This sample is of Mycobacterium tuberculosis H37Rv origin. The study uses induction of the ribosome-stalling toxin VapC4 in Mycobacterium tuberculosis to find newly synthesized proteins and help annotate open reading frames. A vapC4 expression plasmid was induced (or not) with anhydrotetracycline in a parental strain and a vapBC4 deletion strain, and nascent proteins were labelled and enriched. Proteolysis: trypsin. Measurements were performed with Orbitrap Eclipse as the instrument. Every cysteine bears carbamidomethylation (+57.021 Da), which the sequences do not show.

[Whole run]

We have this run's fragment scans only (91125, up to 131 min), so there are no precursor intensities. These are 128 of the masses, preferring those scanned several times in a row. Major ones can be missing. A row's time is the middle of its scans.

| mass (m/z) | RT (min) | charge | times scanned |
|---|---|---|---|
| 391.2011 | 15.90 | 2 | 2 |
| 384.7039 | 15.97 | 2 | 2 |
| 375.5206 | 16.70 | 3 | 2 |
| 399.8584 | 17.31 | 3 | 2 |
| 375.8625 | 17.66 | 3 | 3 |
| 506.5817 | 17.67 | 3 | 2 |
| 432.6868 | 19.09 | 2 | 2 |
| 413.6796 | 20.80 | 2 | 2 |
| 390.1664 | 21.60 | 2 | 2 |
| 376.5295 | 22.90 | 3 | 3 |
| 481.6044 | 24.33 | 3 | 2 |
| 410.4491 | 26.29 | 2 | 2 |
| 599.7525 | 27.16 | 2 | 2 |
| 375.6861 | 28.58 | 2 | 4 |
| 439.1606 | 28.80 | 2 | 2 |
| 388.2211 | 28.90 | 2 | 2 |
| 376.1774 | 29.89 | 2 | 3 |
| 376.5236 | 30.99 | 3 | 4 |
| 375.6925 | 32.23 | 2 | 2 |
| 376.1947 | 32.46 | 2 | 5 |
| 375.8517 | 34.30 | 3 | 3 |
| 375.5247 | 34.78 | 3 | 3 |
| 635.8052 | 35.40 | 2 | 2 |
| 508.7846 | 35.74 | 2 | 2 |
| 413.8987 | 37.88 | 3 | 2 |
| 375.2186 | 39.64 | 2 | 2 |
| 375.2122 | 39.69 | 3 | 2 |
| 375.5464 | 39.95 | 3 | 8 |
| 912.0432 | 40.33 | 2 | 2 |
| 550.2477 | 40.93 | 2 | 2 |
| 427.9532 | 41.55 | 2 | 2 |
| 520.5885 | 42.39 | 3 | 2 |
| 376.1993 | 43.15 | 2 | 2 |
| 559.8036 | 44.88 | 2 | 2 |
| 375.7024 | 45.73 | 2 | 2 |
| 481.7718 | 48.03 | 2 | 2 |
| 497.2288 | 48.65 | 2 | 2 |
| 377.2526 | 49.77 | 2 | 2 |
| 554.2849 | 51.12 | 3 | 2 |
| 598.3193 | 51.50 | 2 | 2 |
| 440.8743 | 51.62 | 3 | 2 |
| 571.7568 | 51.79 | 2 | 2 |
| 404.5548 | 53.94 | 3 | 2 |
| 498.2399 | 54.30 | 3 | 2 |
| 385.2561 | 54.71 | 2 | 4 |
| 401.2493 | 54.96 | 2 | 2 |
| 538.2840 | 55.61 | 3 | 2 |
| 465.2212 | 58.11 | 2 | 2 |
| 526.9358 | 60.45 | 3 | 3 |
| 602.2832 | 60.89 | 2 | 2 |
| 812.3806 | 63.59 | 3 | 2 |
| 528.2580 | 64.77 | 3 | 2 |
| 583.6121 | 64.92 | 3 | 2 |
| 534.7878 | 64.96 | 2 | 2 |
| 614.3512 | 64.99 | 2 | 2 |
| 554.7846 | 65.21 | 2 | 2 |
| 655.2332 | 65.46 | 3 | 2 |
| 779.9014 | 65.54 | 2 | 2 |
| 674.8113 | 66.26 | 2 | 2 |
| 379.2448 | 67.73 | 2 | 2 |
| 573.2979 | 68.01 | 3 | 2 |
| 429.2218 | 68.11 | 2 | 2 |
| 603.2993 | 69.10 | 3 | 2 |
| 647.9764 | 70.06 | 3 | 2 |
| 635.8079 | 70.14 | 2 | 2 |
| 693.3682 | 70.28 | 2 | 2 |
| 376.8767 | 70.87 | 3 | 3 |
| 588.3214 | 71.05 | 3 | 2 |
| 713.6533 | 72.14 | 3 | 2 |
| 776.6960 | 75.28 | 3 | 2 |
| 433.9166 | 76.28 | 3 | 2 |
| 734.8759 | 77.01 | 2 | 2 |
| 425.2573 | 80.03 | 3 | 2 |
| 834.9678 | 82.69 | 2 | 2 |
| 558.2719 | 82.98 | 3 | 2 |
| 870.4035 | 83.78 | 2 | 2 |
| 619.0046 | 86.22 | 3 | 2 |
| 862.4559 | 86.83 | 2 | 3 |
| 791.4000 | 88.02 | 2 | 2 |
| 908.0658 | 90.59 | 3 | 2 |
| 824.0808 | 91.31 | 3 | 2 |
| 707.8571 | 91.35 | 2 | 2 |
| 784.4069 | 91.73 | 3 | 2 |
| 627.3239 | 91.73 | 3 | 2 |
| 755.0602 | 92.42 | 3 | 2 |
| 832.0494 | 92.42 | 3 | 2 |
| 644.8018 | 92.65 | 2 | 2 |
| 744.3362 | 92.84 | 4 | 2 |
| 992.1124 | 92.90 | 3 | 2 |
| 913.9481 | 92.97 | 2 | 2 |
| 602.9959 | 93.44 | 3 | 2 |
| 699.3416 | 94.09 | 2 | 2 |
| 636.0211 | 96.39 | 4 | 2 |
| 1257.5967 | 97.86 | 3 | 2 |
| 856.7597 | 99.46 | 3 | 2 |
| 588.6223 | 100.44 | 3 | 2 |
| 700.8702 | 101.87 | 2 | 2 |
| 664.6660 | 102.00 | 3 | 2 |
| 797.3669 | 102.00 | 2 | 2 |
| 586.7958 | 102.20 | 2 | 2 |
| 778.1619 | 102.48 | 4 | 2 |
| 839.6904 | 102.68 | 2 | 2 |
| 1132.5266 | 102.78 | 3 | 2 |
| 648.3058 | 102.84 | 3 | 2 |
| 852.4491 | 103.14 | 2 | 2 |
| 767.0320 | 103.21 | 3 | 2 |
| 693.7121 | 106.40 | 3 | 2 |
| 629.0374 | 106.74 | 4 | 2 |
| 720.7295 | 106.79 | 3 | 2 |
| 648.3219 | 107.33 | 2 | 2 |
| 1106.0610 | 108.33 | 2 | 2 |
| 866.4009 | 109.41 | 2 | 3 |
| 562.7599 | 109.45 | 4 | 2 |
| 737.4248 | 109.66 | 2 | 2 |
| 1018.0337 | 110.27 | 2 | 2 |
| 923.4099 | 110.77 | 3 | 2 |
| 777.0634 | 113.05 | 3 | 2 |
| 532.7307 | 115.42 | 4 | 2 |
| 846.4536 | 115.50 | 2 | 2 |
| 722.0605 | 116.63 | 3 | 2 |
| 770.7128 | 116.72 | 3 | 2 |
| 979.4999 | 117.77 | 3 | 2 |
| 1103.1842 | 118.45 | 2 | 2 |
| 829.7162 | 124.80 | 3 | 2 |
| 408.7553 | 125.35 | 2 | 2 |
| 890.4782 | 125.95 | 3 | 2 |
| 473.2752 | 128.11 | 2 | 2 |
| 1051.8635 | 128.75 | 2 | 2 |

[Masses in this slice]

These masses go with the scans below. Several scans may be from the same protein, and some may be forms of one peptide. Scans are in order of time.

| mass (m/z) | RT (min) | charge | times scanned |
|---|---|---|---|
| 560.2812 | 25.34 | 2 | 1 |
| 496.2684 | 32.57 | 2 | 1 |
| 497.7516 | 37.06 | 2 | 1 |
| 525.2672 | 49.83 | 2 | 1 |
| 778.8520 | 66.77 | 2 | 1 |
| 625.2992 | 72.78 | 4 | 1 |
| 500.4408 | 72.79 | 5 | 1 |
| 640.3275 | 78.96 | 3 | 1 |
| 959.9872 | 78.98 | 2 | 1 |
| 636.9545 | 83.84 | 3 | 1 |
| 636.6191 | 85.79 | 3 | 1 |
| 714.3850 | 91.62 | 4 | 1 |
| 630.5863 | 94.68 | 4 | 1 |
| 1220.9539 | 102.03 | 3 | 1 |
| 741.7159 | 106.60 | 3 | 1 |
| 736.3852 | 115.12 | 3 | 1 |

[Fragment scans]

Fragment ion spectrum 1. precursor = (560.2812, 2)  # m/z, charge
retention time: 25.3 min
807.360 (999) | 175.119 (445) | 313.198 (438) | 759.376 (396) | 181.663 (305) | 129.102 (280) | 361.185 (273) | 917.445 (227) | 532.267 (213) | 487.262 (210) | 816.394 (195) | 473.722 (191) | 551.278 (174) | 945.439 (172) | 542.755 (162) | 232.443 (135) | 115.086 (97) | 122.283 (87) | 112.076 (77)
What each peak is:
y7: 807.360
y1: 175.119
b3: 313.198
b7: 759.376
a2: 129.102
y3: 361.185
a9: 917.445
b8: 816.394
y8-NH3^2: 473.722
p-H2O^2: 551.278
b9: 945.439
Suggested sequence: GVRPYGEGER (90%)

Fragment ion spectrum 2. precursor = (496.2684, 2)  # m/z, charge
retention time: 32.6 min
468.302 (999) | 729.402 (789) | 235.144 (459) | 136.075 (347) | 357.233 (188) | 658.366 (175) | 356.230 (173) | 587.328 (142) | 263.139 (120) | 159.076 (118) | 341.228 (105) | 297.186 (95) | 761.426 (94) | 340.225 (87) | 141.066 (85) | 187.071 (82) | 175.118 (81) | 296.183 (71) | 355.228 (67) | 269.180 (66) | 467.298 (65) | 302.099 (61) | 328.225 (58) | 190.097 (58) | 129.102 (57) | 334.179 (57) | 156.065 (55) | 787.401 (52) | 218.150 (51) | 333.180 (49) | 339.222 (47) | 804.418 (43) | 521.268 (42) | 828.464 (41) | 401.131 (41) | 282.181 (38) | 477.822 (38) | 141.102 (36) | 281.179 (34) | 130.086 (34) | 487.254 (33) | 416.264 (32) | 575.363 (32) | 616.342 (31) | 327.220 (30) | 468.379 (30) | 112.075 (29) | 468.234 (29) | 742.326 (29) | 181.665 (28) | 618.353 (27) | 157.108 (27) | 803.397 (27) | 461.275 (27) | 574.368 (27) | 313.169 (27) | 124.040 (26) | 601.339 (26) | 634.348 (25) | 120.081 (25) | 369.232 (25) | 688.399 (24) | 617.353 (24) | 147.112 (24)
What each peak is:
y8: 729.402
a2: 235.144
Y immonium: 136.075
y7: 658.366
y6: 587.328
b2: 263.139
y1: 175.118
b3: 334.179
y9: 828.464
y4: 416.264
y1-H2O: 157.108
Suggested sequence: YVAAGNAAVR (99%)

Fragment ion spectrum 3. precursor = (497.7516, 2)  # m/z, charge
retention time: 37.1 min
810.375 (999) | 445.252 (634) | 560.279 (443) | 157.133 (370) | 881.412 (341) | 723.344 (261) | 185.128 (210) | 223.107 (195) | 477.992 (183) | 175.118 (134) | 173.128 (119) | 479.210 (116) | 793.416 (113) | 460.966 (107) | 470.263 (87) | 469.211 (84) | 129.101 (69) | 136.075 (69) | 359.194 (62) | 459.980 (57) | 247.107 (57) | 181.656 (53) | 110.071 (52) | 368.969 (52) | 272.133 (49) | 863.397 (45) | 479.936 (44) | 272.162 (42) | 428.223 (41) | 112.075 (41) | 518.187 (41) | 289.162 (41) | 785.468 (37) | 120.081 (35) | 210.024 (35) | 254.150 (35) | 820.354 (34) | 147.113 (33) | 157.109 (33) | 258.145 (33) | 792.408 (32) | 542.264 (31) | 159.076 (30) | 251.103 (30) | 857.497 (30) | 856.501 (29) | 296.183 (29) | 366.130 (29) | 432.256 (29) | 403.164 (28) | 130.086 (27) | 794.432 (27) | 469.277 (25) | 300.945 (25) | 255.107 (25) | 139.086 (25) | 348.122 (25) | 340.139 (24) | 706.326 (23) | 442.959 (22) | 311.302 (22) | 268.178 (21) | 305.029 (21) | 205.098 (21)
What each peak is:
y7: 810.375
y4: 445.252
y5: 560.279
a2: 157.133
y8: 881.412
y6: 723.344
b2: 185.128
int(SY-CO): 223.107
y1: 175.118
Y immonium: 136.075
y2-NH3: 272.133
y8-H2O: 863.397
b3: 272.162
y4-NH3: 428.223
y2: 289.162
b3-H2O: 254.150
y1-H2O: 157.109
y5-H2O: 542.264
int(AS): 159.076
int(SY): 251.103
int(SYD): 366.130
Suggested sequence: LASYDGVNR (99%)

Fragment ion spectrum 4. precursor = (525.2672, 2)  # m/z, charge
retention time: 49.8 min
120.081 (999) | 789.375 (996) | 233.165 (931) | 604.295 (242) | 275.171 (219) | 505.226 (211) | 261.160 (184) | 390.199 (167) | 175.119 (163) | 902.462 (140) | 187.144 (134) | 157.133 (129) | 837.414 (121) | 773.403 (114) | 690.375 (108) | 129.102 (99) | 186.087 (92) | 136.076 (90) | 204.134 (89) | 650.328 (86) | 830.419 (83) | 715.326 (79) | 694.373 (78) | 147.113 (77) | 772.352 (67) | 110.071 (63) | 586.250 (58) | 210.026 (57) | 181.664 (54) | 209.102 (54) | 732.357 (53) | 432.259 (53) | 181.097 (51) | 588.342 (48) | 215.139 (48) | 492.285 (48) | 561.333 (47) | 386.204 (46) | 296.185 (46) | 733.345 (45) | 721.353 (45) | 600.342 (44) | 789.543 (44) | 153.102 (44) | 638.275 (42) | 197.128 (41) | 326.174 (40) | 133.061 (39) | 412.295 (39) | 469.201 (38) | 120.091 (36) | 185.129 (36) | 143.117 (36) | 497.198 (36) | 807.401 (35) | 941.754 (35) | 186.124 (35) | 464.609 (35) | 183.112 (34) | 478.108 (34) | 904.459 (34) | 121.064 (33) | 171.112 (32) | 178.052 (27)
What each peak is:
F immonium: 120.081
y8: 789.375
a2: 233.165
y6: 604.295
y3: 275.171
y5: 505.226
b2: 261.160
y4: 390.199
y9: 902.462
y1-H2O: 129.102
int(GQ): 186.087
y2: 204.134
y7-NH3: 715.326
y1: 147.113
y8-NH3: 772.352
y7: 732.357
int(LG-CO): 143.117
y2-H2O: 186.124
int(LG): 171.112
Suggested sequence: FLGQVDDAGK (99%)

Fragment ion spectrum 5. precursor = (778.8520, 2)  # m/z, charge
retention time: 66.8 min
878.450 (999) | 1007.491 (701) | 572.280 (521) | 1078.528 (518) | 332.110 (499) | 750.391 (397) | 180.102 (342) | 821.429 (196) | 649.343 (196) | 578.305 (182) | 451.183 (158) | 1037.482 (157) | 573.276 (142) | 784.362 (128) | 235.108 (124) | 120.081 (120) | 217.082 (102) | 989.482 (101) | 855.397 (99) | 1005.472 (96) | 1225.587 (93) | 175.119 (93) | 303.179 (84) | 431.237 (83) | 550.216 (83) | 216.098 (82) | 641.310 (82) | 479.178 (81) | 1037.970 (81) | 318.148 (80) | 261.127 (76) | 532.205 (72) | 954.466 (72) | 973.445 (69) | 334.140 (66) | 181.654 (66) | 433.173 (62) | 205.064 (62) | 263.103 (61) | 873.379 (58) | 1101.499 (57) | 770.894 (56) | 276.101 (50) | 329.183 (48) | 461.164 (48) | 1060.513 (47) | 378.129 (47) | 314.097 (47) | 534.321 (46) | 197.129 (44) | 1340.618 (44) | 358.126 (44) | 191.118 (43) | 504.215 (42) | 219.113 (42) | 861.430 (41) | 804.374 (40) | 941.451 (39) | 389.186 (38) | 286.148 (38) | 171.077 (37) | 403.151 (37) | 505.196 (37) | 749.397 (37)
What each peak is:
y8: 878.450
y9: 1007.491
y10: 1078.528
b3: 332.110
y6: 750.391
y7: 821.429
y5: 649.343
y4: 578.305
a4: 451.183
int(DF-CO): 235.108
F immonium: 120.081
b2: 217.082
y9-H2O: 989.482
y11: 1225.587
y1: 175.119
y2: 303.179
y3: 431.237
b5: 550.216
b4: 479.178
b5-H2O: 532.205
int(DFA): 334.140
int(DF): 263.103
b4-H2O: 461.164
y10-H2O: 1060.513
int(DDF): 378.129
b3-H2O: 314.097
y12: 1340.618
int(FA-CO): 191.118
int(FA): 219.113
y8-NH3: 861.430
y2-NH3: 286.148
Suggested sequence: TDDFAEGATAFQQR (99%)
Likely also present: IM[Oxidation]GASITSDGFHM[Oxidation]VAPDPNGER (3+), giving b2 261.127, b3 318.148, b4 389.186, y5 572.280, y7 784.362, y8 855.397, y9 954.466, y10 1101.499

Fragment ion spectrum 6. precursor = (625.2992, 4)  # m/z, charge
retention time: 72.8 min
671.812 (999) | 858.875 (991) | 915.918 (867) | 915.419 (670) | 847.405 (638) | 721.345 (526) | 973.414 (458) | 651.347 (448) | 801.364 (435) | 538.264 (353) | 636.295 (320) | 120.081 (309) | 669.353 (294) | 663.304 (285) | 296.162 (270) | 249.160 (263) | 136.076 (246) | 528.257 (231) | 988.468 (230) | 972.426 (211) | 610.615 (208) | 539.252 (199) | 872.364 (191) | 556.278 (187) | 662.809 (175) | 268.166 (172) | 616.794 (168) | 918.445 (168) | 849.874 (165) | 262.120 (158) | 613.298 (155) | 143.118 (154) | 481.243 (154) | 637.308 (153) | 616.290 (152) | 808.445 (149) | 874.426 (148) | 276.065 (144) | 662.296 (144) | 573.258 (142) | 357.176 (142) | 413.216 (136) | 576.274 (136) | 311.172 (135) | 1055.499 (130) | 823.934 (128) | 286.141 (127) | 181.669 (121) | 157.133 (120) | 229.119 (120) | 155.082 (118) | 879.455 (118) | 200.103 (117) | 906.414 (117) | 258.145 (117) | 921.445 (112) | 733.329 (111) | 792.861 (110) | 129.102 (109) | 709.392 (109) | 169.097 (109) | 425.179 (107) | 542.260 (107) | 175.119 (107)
What each peak is:
y12^2: 671.812
y15^2: 858.875
y16^2 isotope: 915.918
y16^2: 915.419
y7: 847.405
y13^2: 721.345
b7-H2O: 651.347
y14^2: 801.364
b6-H2O: 538.264
y11^2: 636.295
b7: 669.353
y12-NH3^2: 663.304
b3-NH3: 296.162
y9^2: 528.257
y16^3: 610.615
b6-NH3: 539.252
b6: 556.278
y12-H2O^2: 662.809
y8: 918.445
y15-H2O^2: 849.874
y5: 613.298
b5-H2O: 481.243
int(DC): 276.065
int(LADG): 357.176
y3: 413.216
y9: 1055.499
int(DGI): 286.141
int(ID): 229.119
b9-H2O: 879.455
b2: 200.103
y16-H2O^2: 906.414
y2-H2O: 258.145
y6-NH3: 733.329
y1-H2O: 129.102
int(AP): 169.097
int(ATDH): 425.179
y4: 542.260
Suggested sequence: QALADGIIDCVATDHAPHAEHEK (99%)

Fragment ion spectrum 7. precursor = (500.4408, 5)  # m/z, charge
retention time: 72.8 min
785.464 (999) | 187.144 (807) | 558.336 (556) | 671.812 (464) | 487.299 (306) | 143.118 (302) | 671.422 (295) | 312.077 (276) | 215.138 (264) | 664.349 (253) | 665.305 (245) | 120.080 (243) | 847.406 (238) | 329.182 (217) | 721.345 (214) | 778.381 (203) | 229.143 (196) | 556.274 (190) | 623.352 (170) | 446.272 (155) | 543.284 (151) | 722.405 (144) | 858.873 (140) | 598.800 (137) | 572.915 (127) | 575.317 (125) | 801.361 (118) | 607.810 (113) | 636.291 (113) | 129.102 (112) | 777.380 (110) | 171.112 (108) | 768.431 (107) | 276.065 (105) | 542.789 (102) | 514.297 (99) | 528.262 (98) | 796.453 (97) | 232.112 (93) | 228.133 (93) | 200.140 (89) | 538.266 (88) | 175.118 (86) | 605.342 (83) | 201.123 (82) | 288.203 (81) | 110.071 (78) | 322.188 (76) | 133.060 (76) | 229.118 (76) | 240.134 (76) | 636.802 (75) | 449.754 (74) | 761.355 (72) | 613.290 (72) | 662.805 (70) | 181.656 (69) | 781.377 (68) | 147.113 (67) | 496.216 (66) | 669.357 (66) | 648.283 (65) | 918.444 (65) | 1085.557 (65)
Same neutral mass as scan 6, in a different charge state and at about the same time. Shared peaks include scan 6's y5, y7, y8, y11^2, y12^2, y13^2, y14^2 and y15^2.
What each peak is:
y12^2: 671.812
y7: 847.406
y13^2: 721.345
b6: 556.274
y15^2: 858.873
y15^3: 572.915
y14^2: 801.361
y11^2: 636.291
y1-H2O: 129.102
b6-H2O: 538.266
H immonium: 110.071
y5: 613.290
y12-H2O^2: 662.805
y1: 147.113
b7: 669.357
y8: 918.444
Suggested sequence: QALADGIIDCVATDHAPHAEHEK (99%)
Likely also present: TLNLAAQLR (2+), giving y1 175.118, b2 215.138, y2 288.203, b3 329.182, y4 487.299, y5 558.336, y6 671.422, y7 785.464

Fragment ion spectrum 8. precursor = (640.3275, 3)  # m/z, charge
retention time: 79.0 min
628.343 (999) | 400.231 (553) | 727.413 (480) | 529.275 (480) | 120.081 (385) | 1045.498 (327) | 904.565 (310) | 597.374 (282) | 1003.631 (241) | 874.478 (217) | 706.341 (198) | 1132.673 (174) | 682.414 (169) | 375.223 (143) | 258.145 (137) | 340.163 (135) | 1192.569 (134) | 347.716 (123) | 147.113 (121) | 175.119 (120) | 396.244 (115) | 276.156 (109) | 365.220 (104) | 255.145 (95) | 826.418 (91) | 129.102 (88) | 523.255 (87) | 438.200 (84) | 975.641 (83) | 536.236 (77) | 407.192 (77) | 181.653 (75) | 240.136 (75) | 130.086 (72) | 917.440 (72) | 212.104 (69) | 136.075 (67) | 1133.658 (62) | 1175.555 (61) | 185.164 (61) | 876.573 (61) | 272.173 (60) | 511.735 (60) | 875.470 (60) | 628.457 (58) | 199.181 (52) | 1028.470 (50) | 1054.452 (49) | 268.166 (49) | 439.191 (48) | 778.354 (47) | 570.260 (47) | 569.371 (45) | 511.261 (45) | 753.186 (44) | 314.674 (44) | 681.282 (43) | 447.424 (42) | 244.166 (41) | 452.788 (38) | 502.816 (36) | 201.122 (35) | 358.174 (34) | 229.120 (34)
What each peak is:
y6: 628.343
y4: 400.231
y7: 727.413
y5: 529.275
F immonium: 120.081
b10: 1045.498
y8: 874.478
b7: 706.341
int(PNQ): 340.163
b11: 1192.569
y1: 175.119
b4: 365.220
y2-NH3: 255.145
y15^2: 826.418
int(PPPDE): 536.236
int(PPPD): 407.192
b9: 917.440
int(PN): 212.104
y2: 272.173
b10-NH3: 1028.470
b3: 268.166
y5-H2O: 511.261
y6^2: 314.674
int(PDEPNQ): 681.282
int(VE-CO): 201.122
int(VE): 229.120
Suggested sequence: LGPPPDEPNQFVVEGAPR (99%)
Likely also present: VRDLLPPIVEK (2+), giving y1 147.113, y2 276.156, y3 375.223, b5 597.374, y6 682.414, b8 904.565, b9 1003.631, b10 1132.673

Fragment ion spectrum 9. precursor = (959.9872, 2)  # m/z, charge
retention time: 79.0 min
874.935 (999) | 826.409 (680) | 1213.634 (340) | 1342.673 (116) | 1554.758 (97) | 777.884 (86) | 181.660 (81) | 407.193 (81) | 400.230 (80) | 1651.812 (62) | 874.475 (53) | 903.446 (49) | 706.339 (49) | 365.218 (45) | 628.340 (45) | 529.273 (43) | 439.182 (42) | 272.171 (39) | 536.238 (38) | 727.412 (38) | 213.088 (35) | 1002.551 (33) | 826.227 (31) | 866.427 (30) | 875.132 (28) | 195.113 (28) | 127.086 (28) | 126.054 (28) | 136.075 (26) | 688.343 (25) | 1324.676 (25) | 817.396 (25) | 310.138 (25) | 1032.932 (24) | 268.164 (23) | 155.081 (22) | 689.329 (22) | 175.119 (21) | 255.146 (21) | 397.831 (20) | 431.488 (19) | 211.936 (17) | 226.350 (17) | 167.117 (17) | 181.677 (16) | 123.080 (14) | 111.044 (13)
The same neutral mass as scan 8, at another charge and at about the same time. The peaks in common include that scan's y1, y2, y4, y5, y6, y7, y8 and y15^2.
What each peak is:
y16^2: 874.935
y15^2: 826.409
y11: 1213.634
y12: 1342.673
y14: 1554.758
y14^2: 777.884
int(PPPD): 407.193
y4: 400.230
y15: 1651.812
y8: 874.475
y17^2: 903.446
b7: 706.339
b4: 365.218
y6: 628.340
y5: 529.273
int(PPDE): 439.182
y2: 272.171
int(PPPDE): 536.238
y7: 727.412
int(PD): 213.088
y16-NH3^2: 866.427
int(PP): 195.113
int(GP-CO): 127.086
y12-H2O: 1324.676
y15-H2O^2: 817.396
int(PPD): 310.138
b3: 268.164
int(GP): 155.081
y1: 175.119
y2-NH3: 255.146
int(PP-CO): 167.117
Suggested sequence: LGPPPDEPNQFVVEGAPR (99%)

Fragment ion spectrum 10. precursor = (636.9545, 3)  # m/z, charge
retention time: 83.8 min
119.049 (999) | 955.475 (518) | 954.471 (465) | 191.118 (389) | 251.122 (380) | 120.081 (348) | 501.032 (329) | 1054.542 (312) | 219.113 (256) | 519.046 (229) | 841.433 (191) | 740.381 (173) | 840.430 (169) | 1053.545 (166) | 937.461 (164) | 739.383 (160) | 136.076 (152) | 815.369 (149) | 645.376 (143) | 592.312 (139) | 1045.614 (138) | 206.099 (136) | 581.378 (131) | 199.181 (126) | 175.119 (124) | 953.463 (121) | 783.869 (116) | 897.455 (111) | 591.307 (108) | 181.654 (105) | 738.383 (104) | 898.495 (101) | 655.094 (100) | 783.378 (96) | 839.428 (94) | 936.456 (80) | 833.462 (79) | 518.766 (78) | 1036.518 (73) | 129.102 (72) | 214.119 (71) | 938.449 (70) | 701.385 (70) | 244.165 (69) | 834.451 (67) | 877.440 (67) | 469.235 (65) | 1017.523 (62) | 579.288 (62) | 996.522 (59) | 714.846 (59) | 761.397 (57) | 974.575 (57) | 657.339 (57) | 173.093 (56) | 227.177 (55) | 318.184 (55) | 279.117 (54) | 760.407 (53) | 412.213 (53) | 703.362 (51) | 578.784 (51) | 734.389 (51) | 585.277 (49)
What each peak is:
a2: 251.122
F immonium: 120.081
y14^2: 815.369
y5: 645.376
y5-CH4SO: 581.378
y1: 175.119
y7: 897.455
y14-CH4SO^2: 783.378
y7-CH4SO: 833.462
y9^2 isotope: 579.288
y8: 996.522
b2: 279.117
y6: 760.407
y9^2: 578.784
Suggested sequence: MFSDDGVCVHDPLIM[Oxidation]R at M+1 (90%)

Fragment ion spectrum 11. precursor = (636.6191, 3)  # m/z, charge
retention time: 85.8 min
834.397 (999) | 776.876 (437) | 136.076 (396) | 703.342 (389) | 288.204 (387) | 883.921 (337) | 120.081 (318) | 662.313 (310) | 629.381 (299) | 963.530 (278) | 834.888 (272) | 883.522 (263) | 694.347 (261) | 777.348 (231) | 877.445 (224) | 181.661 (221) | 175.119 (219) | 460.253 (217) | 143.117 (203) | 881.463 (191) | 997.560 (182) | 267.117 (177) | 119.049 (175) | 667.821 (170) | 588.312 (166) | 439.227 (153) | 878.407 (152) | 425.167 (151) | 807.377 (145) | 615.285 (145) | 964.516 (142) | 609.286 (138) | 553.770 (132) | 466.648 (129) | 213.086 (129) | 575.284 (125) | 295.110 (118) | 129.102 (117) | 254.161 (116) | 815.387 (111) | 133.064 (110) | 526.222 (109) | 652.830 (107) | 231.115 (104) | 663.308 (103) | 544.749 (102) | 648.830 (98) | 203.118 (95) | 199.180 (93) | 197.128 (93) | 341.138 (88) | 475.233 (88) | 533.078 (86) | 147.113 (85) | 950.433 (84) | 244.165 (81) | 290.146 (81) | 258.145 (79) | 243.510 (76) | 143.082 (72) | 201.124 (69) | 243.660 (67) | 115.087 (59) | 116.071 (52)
What each peak is:
F immonium: 120.081
y5: 629.381
y1: 175.119
y7: 881.463
a2: 267.117
y14^2: 807.377
p-CH4SO^3: 615.285
b2: 295.110
b2-CH4SO: 231.115
y11^2: 648.830
Suggested sequence: M[Oxidation]FSDDGVCVHDPLIMR (90%)

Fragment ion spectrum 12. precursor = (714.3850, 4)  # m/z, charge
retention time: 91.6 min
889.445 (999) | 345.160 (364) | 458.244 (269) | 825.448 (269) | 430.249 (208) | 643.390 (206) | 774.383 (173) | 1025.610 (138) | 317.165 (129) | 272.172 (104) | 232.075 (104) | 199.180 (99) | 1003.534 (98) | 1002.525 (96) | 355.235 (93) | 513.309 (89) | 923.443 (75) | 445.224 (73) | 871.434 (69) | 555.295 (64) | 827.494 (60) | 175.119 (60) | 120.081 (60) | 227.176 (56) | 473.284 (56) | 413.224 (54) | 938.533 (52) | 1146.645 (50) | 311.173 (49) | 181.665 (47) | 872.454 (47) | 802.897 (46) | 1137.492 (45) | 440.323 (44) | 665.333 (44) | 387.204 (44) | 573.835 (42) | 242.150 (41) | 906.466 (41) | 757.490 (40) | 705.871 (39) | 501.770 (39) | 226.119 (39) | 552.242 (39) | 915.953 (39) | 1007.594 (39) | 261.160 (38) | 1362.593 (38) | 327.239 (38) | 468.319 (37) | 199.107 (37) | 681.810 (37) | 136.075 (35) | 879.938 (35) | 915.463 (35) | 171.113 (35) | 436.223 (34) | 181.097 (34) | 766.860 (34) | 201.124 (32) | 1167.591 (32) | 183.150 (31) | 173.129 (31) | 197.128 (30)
What each peak is:
y6: 643.390
y10: 1025.610
a2: 199.180
b4: 355.235
y10^2: 513.309
b18-NH3^2: 871.434
y1: 175.119
b2: 227.176
y4: 473.284
b16^2: 802.897
a5: 440.323
int(LAG): 242.150
b19-H2O^2: 906.466
int(PGA): 226.119
y10-H2O: 1007.594
a4: 327.239
b5: 468.319
b18^2: 879.938
b19^2: 915.463
Suggested sequence: ILAGLPDQRPDEGQGGPGAPTLAGLQVAR (90%)

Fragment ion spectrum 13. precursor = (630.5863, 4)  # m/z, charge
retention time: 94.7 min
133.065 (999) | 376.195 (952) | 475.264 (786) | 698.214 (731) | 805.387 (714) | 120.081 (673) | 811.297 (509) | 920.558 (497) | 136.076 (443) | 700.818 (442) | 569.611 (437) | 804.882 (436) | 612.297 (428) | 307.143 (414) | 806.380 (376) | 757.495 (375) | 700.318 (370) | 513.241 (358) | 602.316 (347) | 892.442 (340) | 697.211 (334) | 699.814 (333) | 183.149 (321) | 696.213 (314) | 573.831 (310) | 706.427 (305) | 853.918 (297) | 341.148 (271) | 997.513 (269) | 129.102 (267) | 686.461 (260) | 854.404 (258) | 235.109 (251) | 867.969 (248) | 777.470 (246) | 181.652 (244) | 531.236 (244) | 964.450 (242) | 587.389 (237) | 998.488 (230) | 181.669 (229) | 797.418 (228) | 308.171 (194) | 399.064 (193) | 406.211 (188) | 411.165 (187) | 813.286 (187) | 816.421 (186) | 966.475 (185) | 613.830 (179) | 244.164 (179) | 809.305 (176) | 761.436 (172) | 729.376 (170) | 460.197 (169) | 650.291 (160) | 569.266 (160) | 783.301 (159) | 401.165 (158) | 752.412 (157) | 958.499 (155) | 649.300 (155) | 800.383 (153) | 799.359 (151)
What each peak is:
y4: 376.195
y5: 475.264
F immonium: 120.081
Y immonium: 136.076
b7: 706.427
b8: 777.470
b3: 308.171
b16^2: 761.436
Suggested sequence: GHLVSVLAPASPHAALPDYFVSGGR at M+1 (65%)

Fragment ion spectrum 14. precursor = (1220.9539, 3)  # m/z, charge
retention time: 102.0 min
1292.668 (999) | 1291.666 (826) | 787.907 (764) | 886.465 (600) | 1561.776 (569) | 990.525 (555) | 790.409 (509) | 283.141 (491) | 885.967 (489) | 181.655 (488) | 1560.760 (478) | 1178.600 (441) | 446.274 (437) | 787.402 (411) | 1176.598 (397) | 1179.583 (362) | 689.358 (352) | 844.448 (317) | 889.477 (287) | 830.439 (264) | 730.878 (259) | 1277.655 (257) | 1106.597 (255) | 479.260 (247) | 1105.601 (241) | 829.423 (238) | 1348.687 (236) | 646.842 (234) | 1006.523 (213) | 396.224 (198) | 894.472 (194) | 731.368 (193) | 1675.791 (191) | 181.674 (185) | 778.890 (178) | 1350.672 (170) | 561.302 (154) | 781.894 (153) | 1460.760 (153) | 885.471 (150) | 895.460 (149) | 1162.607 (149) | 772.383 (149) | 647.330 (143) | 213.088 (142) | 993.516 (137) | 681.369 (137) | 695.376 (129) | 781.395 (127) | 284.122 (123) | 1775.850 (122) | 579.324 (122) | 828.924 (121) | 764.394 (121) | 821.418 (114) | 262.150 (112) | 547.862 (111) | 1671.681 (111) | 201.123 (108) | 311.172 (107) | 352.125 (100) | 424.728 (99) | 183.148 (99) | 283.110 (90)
What each peak is:
b12 isotope: 1292.668
b12: 1291.666
b15^2 isotope: 787.907
b17-NH3^2 isotope: 886.465
y15 isotope: 1561.776
y10: 990.525
y8: 790.409
int(PAN): 283.141
b17-NH3^2: 885.967
y15: 1560.760
y4: 446.274
b15^2: 787.402
y11: 1176.598
y7: 689.358
y9: 889.477
y12: 1277.655
b10 isotope: 1106.597
b10: 1105.601
y13: 1348.687
b9: 1006.523
int(PANL): 396.224
b17^2: 894.472
y16: 1675.791
b15-NH3^2: 778.890
y5: 561.302
b17-H2O^2: 885.471
b11: 1162.607
y8-H2O: 772.383
int(PD): 213.088
int(GEP): 284.122
b7: 764.394
y2: 262.150
int(TV): 201.123
a2: 183.148
Suggested sequence: LPDQGRPLEVGEPANLTVVDPDATWTVTGADLASR (99%)

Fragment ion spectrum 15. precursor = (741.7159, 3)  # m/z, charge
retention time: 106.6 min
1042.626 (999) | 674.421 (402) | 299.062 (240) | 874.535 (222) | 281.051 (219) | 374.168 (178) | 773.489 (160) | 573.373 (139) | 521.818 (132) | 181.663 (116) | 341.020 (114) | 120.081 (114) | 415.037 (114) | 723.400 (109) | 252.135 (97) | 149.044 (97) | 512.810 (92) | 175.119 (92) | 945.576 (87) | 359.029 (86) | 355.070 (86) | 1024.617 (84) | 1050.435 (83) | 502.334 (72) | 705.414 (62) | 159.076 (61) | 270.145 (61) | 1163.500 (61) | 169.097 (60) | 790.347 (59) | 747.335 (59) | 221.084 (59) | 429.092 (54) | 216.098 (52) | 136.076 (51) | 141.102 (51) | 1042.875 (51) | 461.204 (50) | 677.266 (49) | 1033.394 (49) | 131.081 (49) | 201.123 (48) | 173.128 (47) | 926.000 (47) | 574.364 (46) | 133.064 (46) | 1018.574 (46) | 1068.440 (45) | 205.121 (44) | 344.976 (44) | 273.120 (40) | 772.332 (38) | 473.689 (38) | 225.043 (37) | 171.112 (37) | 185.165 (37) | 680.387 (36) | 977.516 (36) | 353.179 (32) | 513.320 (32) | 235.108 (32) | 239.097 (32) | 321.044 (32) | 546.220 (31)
What each peak is:
y10: 1042.626
y6: 674.421
y8: 874.535
b4: 374.168
y7: 773.489
y5: 573.373
y10^2: 521.818
F immonium: 120.081
int(PAT-H2O): 252.135
y10-H2O^2: 512.810
y1: 175.119
y9: 945.576
y10-H2O: 1024.617
y4: 502.334
b2: 159.076
int(PAT): 270.145
b11-H2O: 1163.500
int(PA): 169.097
b7: 747.335
int(NT): 216.098
int(PA-CO): 141.102
int(PFES): 461.204
a2: 131.081
int(SL): 201.123
int(SL-CO): 173.128
b10: 1068.440
b3: 273.120
Suggested sequence: SANTPFESM[Oxidation]SLPATVTATLLR (99%)

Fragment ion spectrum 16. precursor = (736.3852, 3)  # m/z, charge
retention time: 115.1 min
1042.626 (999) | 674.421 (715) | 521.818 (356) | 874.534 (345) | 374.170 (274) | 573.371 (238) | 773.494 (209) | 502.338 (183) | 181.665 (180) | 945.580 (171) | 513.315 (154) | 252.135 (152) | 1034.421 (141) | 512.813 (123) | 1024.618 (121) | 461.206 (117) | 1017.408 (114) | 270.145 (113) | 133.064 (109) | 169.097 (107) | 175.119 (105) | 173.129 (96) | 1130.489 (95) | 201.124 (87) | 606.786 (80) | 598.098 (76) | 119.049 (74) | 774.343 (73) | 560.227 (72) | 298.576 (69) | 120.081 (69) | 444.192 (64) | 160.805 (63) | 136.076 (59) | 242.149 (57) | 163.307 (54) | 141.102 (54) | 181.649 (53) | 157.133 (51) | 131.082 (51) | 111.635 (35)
Against scan 15, the neutral mass is about 15.99 Da lighter. The peaks in common include scan 15's y4, y5, y6, y7, y8, y9, y10 and y10^2.
What each peak is:
y10: 1042.626
y6: 674.421
y10^2: 521.818
y8: 874.534
b4: 374.170
y5: 573.371
y7: 773.494
y4: 502.338
y9: 945.580
y10-H2O^2 isotope: 513.315
int(PAT-H2O): 252.135
b10-H2O: 1034.421
y10-H2O^2: 512.813
y10-H2O: 1024.618
int(PFES): 461.206
int(PAT): 270.145
int(PA): 169.097
y1: 175.119
int(SL-CO): 173.129
int(SL): 201.124
F immonium: 120.081
int(PA-CO): 141.102
a2: 131.082
Suggested sequence: SANTPFESMSLPATVTATLLR (90%)

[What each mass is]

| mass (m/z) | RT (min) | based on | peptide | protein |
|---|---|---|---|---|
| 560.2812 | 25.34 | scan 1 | GVRPYGEGER | pyrC |
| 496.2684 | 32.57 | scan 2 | YVAAGNAAVR | pimA |
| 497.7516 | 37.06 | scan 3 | LASYDGVNR | pyrC |
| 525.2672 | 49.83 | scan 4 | FLGQVDDAGK | pimA |
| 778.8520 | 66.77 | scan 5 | TDDFAEGATAFQQR | echA10 |
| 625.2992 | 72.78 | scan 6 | QALADGIIDCVATDHAPHAEHEK | pyrC |
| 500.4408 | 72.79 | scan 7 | QALADGIIDCVATDHAPHAEHEK | pyrC |
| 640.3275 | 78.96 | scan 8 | LGPPPDEPNQFVVEGAPR | nuoE |
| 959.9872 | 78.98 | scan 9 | LGPPPDEPNQFVVEGAPR | nuoE |
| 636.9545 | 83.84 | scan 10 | MFSDDGVCVHDPLIM[Oxidation]R at M+1 | pyrC |
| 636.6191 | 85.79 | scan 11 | M[Oxidation]FSDDGVCVHDPLIMR | pyrC |
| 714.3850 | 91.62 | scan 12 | ILAGLPDQRPDEGQGGPGAPTLAGLQVAR | nuoE |
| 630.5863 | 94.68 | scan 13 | GHLVSVLAPASPHAALPDYFVSGGR at M+1 (uncertain) | pimA, if the peptide is right |
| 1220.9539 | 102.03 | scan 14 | LPDQGRPLEVGEPANLTVVDPDATWTVTGADLASR | pyrC |
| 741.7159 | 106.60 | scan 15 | SANTPFESM[Oxidation]SLPATVTATLLR | pyrC |
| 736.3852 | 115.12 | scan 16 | SANTPFESMSLPATVTATLLR | pyrC |

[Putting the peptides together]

- Scans 1, 3, 6, 7, 10, 11, 14, 15 and 16: 6 peptides of Dihydroorotase (pyrC, P9WHL3). These scans cover residues 7-16, 147-162, 267-275, 291-313 and 363-418 of its 430 residues.
- Scans 2 and 4: 2 peptides of Phosphatidyl-myo-inositol mannosyltransferase (pimA, P9WMZ5). These scans cover residues 247-256 and 340-349 of its 378 residues. Scan 13 may belong here too.
- Scans 8, 9 and 12: 2 peptides of NADH-quinone oxidoreductase subunit E (nuoE, P9WIV5). These scans cover residues 13-30 and 210-238 of its 252 residues.